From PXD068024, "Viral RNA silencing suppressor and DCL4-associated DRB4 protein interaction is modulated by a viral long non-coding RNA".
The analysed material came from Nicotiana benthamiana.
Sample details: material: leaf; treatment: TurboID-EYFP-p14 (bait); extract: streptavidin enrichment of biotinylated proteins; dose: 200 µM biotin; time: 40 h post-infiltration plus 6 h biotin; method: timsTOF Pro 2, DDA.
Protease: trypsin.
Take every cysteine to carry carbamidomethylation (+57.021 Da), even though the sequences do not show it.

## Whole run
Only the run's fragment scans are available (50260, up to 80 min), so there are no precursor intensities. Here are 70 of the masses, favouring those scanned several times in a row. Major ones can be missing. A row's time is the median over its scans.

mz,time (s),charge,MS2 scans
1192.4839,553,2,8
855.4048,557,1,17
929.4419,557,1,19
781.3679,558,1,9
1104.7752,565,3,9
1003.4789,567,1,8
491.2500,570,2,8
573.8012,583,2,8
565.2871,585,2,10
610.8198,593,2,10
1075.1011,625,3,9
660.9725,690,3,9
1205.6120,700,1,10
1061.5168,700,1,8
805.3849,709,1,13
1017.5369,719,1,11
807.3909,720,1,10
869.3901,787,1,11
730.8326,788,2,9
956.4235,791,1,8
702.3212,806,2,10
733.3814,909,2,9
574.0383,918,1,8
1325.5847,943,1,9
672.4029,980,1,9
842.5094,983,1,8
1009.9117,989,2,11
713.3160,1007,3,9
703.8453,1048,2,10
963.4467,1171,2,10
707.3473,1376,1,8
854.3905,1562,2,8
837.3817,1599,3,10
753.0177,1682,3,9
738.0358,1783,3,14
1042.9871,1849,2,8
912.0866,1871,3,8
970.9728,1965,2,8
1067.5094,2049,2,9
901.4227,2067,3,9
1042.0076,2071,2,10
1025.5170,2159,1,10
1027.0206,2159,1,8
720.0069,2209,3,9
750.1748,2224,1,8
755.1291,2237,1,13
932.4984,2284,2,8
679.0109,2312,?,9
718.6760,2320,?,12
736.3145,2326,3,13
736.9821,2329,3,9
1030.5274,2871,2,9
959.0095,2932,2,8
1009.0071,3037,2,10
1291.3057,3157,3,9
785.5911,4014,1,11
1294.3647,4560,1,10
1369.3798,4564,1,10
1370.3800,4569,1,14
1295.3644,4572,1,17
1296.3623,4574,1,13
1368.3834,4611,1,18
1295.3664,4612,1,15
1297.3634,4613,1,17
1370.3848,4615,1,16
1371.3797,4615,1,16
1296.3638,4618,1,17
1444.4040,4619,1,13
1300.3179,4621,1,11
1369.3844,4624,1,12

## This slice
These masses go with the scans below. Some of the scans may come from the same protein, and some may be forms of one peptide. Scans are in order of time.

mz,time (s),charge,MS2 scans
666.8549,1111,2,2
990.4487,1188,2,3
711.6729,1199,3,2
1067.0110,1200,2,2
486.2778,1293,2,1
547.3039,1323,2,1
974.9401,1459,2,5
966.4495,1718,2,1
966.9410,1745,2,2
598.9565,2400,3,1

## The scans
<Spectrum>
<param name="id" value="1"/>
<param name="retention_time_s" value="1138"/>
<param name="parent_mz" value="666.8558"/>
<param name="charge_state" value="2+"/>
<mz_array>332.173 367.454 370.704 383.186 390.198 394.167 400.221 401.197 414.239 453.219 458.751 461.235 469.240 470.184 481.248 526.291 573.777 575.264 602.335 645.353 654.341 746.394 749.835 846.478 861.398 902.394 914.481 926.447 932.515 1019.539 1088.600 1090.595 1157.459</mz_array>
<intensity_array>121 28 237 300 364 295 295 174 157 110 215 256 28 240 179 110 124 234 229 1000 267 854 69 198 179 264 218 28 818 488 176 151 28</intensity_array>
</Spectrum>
Best match: EIASSVTAIANEK (0.99)
Source protein: Eukaryotic translation initiation factor 3 subunit J (LOC104241632, A0A1U7XS50, Nicotiana sylvestris)
Peak annotations: 383.186 b4-H2O; 390.198 y3; 401.197 b4; 414.239 y8-H2O++; 461.235 y4; 602.335 y12++; 645.353 y6; 746.394 y7; 914.481 y9-H2O; 932.515 y9; 1019.539 y10; 1090.595 y11

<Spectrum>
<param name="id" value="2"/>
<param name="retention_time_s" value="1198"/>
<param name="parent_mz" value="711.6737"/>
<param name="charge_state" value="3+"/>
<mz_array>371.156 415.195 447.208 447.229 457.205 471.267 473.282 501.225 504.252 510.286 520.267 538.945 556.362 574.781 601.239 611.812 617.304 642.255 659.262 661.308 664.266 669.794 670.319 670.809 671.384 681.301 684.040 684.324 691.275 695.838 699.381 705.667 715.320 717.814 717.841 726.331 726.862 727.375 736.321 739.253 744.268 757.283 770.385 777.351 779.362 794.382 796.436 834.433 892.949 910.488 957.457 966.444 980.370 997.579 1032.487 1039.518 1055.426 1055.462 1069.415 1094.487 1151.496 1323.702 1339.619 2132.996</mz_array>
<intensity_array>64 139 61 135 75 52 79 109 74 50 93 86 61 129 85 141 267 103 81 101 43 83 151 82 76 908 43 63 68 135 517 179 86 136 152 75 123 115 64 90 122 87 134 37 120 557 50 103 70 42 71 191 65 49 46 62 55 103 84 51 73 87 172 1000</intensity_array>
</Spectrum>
Best match: GKVWLDPNEGNEISM(ox)ANSR (0.99)
Source protein: Ribosomal protein L19 (LOC104224431, A0A1U7WJF7, Nicotiana sylvestris)
Peak annotations: 415.195 int WLD; 447.229 y4; 471.267 b4; 520.267 b9++; 617.304 y6-CH4SO; 661.308 b12-H2O++; 664.266 y6-NH3; 670.319 b12++; 671.384 a6; 681.301 y6; 699.381 b6; 705.667 parent-H2O+++; 717.814 y13++; 717.841 b13-H2O++; 726.862 b13++; 770.385 b14++; 777.351 y7-NH3; 794.382 y7; 796.436 b7; 910.488 b8; 1039.518 b9; 1094.487 y10; 1339.619 b12; 2132.996 parent

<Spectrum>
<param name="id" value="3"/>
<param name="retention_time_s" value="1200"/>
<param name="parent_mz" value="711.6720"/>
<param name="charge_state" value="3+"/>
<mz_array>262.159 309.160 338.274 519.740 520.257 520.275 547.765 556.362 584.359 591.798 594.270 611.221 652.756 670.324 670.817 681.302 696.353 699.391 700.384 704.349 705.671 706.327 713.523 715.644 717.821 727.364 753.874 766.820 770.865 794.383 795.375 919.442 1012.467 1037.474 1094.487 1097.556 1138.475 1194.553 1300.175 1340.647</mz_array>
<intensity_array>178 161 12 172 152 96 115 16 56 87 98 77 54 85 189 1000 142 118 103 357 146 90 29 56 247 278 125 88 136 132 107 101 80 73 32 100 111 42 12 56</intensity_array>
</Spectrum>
Same precursor as scan 2 and at about the same time. The peaks in common include scan 2's b6, b9++, b12++, y6, y7, y10 and y13++.
Best match: GKVWLDPNEGNEISM(ox)ANSR (0.90)
Source protein: Ribosomal protein L19 (LOC104224431, A0A1U7WJF7, Nicotiana sylvestris)
Peak annotations: 520.275 b9++; 556.362 a5; 584.359 b5; 594.270 y5; 670.324 b12++; 681.302 y6; 699.391 b6; 705.671 parent-H2O+++; 717.821 y13++; 766.820 y14-NH3++; 794.383 y7; 1037.474 y9; 1094.487 y10

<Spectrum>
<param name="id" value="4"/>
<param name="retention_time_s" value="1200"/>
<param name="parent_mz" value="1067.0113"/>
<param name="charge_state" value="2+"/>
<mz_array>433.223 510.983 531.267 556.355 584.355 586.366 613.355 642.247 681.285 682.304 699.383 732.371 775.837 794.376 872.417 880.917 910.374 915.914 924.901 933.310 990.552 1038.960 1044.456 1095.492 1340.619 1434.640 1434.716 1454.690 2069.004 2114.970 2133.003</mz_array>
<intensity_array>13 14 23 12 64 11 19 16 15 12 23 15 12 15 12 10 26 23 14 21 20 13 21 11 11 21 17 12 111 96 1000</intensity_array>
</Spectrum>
The same neutral mass as scan 2, in a different charge state and at about the same time. Shared peaks include that scan's b6, y6 and y7.
Best match: GKVWLDPNEGNEISM(ox)ANSR (0.90)
Source protein: Ribosomal protein L19 (LOC104224431, A0A1U7WJF7, Nicotiana sylvestris)
Peak annotations: 556.355 a5; 584.355 b5; 681.285 y6; 699.383 b6; 794.376 y7; 915.914 y16-H2O++; 924.901 y16++; 1434.640 y13; 1434.716 b13-H2O; 2133.003 parent

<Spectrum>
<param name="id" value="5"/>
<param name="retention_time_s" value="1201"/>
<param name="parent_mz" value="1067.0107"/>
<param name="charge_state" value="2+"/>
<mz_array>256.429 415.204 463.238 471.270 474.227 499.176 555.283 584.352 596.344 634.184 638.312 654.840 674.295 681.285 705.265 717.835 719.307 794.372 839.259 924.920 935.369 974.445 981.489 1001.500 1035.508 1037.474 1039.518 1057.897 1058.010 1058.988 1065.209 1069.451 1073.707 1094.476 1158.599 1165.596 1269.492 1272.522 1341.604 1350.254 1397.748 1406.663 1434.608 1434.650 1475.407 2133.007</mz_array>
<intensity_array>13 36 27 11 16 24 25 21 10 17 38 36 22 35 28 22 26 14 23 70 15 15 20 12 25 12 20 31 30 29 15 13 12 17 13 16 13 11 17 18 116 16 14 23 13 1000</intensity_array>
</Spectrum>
The same precursor as scan 4 and at about the same time. The peaks in common include that scan's b5, y6, y7 and y16++.
Best match: GKVWLDPNEGNEISM(ox)ANSR (0.90)
Source protein: Ribosomal protein L19 (LOC104224431, A0A1U7WJF7, Nicotiana sylvestris)
Peak annotations: 471.270 b4; 584.352 b5; 681.285 y6; 794.372 y7; 924.920 y16++; 974.445 y17++; 1037.474 y9; 1039.518 b9; 1058.010 parent-H2O++; 1094.476 y10; 1434.608 y13; 2133.007 parent

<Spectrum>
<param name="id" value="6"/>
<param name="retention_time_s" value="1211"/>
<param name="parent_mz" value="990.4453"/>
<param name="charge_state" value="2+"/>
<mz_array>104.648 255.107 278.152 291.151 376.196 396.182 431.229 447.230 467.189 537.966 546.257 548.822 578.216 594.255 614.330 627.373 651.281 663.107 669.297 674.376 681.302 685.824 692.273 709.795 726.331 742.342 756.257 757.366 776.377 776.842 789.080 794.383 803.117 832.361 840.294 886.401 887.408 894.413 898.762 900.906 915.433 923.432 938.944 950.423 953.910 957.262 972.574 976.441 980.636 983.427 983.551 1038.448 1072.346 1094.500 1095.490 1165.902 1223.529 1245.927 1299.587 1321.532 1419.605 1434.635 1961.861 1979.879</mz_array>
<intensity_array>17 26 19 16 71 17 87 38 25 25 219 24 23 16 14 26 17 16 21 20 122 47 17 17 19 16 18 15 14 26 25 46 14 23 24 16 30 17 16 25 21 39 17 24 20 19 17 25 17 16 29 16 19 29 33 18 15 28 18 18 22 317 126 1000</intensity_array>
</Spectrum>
Against scan 3, the neutral mass is about 153.12 Da lighter. The peaks in common include scan 3's y6, y7 and y10.
Best match: VW(diox)LDPNEGNEISM(ox)ANSR (0.85)
Source protein: Ribosomal protein L19 (LOC104224431, A0A1U7WJF7, Nicotiana sylvestris)
Peak annotations: 376.196 y3; 431.229 b3; 447.230 y4; 546.257 b4; 594.255 y5; 669.297 y12++; 681.302 y6; 757.366 b6; 776.377 y7-H2O; 794.383 y7; 886.401 b7; 923.432 y8; 1094.500 y10; 1223.529 y11; 1299.587 b11; 1434.635 y13; 1979.879 parent

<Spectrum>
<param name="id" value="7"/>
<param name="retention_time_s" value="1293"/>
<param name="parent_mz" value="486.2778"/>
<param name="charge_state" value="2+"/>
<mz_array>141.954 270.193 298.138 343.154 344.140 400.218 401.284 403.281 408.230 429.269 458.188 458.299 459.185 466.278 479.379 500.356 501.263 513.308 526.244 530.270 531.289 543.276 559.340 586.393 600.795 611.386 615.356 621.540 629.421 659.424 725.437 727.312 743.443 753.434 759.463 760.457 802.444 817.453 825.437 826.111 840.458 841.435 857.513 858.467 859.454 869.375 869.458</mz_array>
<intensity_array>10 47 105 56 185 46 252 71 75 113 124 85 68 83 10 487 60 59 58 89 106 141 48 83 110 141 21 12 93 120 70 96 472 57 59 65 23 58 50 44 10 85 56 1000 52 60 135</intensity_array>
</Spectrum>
Best match: LDDQVLLR (0.98)
Source protein: Uncharacterized protein LOC104247436 isoform X1 (LOC104247436, A0A1U7YIJ7, Nicotiana sylvestris)
Peak annotations: 270.193 y2-H2O; 344.140 b3; 401.284 y3; 458.188 int DDQV; 500.356 y4; 611.386 y5-NH3; 725.437 y6-H2O; 743.443 y6; 840.458 y7-H2O; 841.435 y7-NH3; 858.467 y7

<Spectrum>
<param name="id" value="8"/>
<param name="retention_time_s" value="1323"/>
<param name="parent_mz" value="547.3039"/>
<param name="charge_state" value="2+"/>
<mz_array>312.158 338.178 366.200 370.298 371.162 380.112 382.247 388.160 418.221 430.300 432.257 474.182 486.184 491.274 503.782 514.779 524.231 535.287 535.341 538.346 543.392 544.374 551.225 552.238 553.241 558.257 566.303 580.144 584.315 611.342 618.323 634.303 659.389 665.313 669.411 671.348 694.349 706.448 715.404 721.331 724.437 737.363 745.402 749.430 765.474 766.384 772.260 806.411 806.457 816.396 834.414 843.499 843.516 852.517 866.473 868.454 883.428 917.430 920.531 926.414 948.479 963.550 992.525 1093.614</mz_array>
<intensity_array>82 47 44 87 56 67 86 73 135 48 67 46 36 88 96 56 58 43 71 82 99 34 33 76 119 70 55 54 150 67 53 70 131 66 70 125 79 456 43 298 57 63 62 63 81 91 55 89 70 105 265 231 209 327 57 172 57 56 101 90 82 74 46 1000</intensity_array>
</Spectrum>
Best match: SYHYIGLLK (0.99)
Source protein: Eukaryotic translation initiation factor 3 subunit J (LOC104241632, A0A1U7XS50, Nicotiana sylvestris)
Peak annotations: 388.160 b3; 430.300 y4; 503.782 y8++; 543.392 y5; 551.225 b4; 706.448 y6; 721.331 b6; 816.396 b7-H2O; 834.414 b7; 843.516 y7

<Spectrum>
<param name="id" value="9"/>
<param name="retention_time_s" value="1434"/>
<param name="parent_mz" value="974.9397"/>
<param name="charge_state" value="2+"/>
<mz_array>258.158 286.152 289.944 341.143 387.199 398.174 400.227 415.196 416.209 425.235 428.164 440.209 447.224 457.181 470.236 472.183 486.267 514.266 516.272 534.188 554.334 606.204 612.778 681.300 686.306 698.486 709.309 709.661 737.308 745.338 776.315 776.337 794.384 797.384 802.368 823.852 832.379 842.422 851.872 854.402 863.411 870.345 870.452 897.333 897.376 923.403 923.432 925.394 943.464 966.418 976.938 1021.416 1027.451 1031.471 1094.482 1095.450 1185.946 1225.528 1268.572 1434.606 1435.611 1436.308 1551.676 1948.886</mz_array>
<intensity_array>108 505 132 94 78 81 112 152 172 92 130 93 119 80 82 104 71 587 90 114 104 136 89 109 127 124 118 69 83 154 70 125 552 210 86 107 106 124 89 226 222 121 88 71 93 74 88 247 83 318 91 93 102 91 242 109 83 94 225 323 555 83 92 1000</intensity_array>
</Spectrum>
Against scan 6, this peptide measures about 31.01 Da lighter. Shared peaks include scan 6's y4, y6, y7, y8 and y10. Shifted by that mass: scan 6's b11 to 1268.572.
Best match: VWLDPN(deam)EGNEISM(ox)ANSR (0.85); or VWLDPNEGN(deam)EISM(ox)ANSR (0.05)
Source protein: Ribosomal protein L19 (LOC104224431, A0A1U7WJF7, Nicotiana sylvestris)
Peak annotations for the first candidate: 258.158 a2; 286.152 b2; 415.196 int WLD; 447.224 y4; 486.267 a4; 514.266 b4; 681.300 y6; 709.309 b6-NH3; 794.384 y7; 823.852 y15-NH3++; 832.379 y15++; 923.432 y8; 925.394 y16++; 966.418 parent-NH3++; 1094.482 y10; 1268.572 b11; 1435.611 y13

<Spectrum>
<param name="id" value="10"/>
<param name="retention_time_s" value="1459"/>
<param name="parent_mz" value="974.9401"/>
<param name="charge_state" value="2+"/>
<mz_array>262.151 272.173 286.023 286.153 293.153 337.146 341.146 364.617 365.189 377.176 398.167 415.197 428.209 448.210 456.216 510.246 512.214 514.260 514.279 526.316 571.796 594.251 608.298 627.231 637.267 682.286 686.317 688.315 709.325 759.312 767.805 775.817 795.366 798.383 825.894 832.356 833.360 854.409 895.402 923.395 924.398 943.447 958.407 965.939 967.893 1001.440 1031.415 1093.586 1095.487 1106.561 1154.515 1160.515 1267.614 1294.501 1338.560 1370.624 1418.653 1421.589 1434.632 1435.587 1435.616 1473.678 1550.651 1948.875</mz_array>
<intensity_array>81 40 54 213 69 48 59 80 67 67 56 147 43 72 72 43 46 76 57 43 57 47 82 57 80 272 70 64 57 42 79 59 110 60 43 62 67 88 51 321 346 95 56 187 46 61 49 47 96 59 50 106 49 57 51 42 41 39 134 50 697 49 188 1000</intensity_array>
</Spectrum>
The same precursor as scan 9 and at about the same time. A modification may sit on another residue here, which would move the fragments between the two sites. Shared peaks include scan 9's b2, b4 and y13.
Best match: VWLDPNEGNEISM(ox)AN(deam)SR (0.98)
Source protein: Ribosomal protein L19 (LOC104224431, A0A1U7WJF7, Nicotiana sylvestris)
Peak annotations: 262.151 y2; 286.153 b2; 341.146 int PNE; 377.176 y3; 398.167 int PNEG; 415.197 int WLD; 448.210 y4; 512.214 int PNEGN; 514.260 b4; 682.286 y6; 775.817 y14++; 795.366 y7; 832.356 y15++; 854.409 b7; 924.398 y8; 965.939 parent-H2O++; 1095.487 y10; 1154.515 b10; 1160.515 y11-CH4SO; 1267.614 b11; 1338.560 y12; 1435.616 y13; 1550.651 y14; 1948.875 parent

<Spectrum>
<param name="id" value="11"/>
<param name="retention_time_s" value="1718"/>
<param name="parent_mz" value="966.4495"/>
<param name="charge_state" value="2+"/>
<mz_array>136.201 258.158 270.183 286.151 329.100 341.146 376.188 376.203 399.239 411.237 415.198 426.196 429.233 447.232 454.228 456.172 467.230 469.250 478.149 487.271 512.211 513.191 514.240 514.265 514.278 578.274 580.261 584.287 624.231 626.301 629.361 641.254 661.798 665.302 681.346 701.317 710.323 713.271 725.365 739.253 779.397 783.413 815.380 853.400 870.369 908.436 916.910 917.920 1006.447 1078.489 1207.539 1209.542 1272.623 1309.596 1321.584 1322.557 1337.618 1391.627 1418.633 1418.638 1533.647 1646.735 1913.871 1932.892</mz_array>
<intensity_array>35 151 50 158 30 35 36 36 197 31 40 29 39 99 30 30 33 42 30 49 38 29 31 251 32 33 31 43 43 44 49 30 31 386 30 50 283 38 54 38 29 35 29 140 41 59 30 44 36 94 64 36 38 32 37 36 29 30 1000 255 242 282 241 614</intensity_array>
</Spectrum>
Relative to scan 9, this peptide measures about 16.98 Da lighter. The peaks in common include scan 9's b2, b4 and y4. Shifted by that mass, divided by the ion's charge: scan 9's y13 to 1418.633, y16++ to 916.910.
Best match: VWLDPNEGNEISMANSR (0.99)
Source protein: Ribosomal protein L19 (LOC104224431, A0A1U7WJF7, Nicotiana sylvestris)
Peak annotations: 258.158 a2; 286.151 b2; 341.146 int PNE; 376.188 y3; 399.239 b3; 415.198 int WLD; 447.232 y4; 456.172 int DPNE; 512.211 int PNEGN; 514.265 b4; 578.274 y5; 641.254 int PNEGNE; 665.302 y6; 701.317 y13-NH3++; 725.365 b6; 916.910 y16++; 1078.489 y10; 1207.539 y11; 1321.584 y12; 1337.618 b12-NH3; 1418.633 y13; 1533.647 y14; 1646.735 y15

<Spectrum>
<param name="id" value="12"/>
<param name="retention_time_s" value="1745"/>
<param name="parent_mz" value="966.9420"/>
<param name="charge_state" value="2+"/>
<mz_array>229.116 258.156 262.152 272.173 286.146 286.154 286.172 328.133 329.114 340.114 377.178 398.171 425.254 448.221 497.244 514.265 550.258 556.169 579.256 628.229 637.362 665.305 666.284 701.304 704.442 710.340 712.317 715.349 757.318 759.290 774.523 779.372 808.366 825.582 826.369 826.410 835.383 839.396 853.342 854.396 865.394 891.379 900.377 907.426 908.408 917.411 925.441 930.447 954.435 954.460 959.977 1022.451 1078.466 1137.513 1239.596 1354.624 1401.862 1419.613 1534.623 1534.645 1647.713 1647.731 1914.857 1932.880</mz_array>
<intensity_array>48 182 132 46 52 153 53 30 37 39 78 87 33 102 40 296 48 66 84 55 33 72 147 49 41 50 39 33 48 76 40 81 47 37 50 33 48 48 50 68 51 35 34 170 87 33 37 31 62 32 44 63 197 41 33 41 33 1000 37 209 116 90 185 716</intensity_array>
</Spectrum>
Relative to scan 11, this peptide measures about 0.99 Da heavier. The peaks in common include that scan's b2 and b4. Moved by the same mass: that scan's y3 to 377.178, y4 to 448.221, y5 to 579.256, y6 to 666.284, y13 to 1419.613.
Best match: VWLDPNEGNEISMAN(deam)SR (0.99)
Source protein: Ribosomal protein L19 (LOC104224431, A0A1U7WJF7, Nicotiana sylvestris)
Peak annotations: 229.116 int LD; 258.156 a2; 262.152 y2; 286.154 b2; 377.178 y3; 448.221 y4; 514.265 b4; 579.256 y5; 666.284 y6; 701.304 y13-H2O++; 779.372 y7; 826.410 a7; 854.396 b7; 891.379 y8-NH3; 908.408 y8; 917.411 y16++; 1022.451 y9; 1354.624 b12; 1419.613 y13; 1534.645 y14; 1647.731 y15; 1932.880 parent

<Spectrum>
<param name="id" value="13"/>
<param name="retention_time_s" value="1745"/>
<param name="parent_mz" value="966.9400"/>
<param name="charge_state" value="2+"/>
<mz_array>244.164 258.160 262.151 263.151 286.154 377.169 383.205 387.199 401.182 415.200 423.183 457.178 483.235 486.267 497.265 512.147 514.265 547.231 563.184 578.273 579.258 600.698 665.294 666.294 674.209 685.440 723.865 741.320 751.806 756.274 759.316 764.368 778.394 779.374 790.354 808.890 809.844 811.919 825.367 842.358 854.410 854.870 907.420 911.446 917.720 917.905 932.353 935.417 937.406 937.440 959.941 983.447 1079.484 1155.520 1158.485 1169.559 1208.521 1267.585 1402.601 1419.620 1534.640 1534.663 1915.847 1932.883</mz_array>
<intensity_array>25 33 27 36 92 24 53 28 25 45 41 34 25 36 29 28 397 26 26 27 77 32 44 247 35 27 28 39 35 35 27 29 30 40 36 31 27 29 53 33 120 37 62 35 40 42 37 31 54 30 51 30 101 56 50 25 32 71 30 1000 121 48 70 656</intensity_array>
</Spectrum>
Same precursor as scan 12 and at about the same time. Recurring here: that scan's b4, b7, y2, y5, y6, y7, y13 and y14.
Best match: VWLDPNEGNEISMAN(deam)SR (0.70); or VWLDPNEGN(deam)EISMANSR (0.20)
Source protein: Ribosomal protein L19 (LOC104224431, A0A1U7WJF7, Nicotiana sylvestris)
Peak annotations for the first candidate: 258.160 a2; 262.151 y2; 286.154 b2; 415.200 int WLD; 514.265 b4; 579.258 y5; 666.294 y6; 759.316 y14-NH3++; 779.374 y7; 854.410 b7; 1079.484 y10; 1208.521 y11; 1267.585 b11; 1402.601 y13-NH3; 1419.620 y13; 1534.640 y14; 1932.883 parent

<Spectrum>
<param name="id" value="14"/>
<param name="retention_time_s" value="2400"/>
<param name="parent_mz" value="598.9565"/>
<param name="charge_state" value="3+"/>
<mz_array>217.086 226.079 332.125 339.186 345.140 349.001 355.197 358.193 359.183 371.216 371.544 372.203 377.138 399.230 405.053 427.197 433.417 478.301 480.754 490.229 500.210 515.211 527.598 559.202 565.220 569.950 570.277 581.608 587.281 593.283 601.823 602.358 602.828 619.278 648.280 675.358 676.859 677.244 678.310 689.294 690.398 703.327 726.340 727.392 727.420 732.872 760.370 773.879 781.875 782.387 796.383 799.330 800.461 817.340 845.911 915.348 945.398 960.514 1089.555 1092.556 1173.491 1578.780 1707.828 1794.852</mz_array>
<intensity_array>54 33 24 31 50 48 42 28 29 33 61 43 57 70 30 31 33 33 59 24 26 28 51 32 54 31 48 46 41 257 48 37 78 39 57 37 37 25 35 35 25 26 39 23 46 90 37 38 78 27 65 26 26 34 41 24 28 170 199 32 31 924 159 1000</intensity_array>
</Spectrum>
Best match: SENDFLEYAELISHK (0.99)
Source protein: Eukaryotic translation initiation factor 3 subunit J (LOC104241632, A0A1U7XS50, Nicotiana sylvestris)
Peak annotations: 355.197 y6-NH3++; 399.230 y7++; 490.229 int NDFL; 593.283 parent-NH3+++; 601.823 y10++; 675.358 y11++; 732.872 y12++; 817.340 b7-H2O; 845.911 y14-NH3++; 960.514 y8; 1089.555 y9; 1578.780 y13; 1707.828 y14; 1794.852 parent

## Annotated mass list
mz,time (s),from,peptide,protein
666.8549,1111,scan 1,EIASSVTAIANEK,Eukaryotic translation initiation factor 3 subunit J (A0A1U7XS50)
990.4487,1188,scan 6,VW(diox)LDPNEGNEISM(ox)ANSR,Ribosomal protein L19 (A0A1U7WJF7)
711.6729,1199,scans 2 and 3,GKVWLDPNEGNEISM(ox)ANSR,Ribosomal protein L19 (A0A1U7WJF7)
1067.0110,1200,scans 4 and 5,GKVWLDPNEGNEISM(ox)ANSR,Ribosomal protein L19 (A0A1U7WJF7)
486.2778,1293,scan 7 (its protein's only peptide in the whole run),LDDQVLLR,Uncharacterized protein LOC104247436 isoform X1 (A0A1U7YIJ7) (rests on one peptide)
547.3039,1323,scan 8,SYHYIGLLK,Eukaryotic translation initiation factor 3 subunit J (A0A1U7XS50)
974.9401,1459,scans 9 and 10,VWLDPNEGNEISM(ox)AN(deam)SR,Ribosomal protein L19 (A0A1U7WJF7)
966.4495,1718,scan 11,VWLDPNEGNEISMANSR,Ribosomal protein L19 (A0A1U7WJF7)
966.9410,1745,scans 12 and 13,VWLDPNEGNEISMAN(deam)SR,Ribosomal protein L19 (A0A1U7WJF7)
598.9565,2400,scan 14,SENDFLEYAELISHK,Eukaryotic translation initiation factor 3 subunit J (A0A1U7XS50)

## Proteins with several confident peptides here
- Scans 1, 8 and 14: 3 peptides of Eukaryotic translation initiation factor 3 subunit J (LOC104241632, A0A1U7XS50, Nicotiana sylvestris). These scans cover residues 122-136, 143-151 and 168-180 of its 224 residues.
- Scans 2, 3, 4, 5, 6, 9, 10, 11, 12 and 13: 2 peptides of Ribosomal protein L19 (LOC104224431, A0A1U7WJF7, Nicotiana sylvestris). These scans cover residues 20-38 of its 214 residues.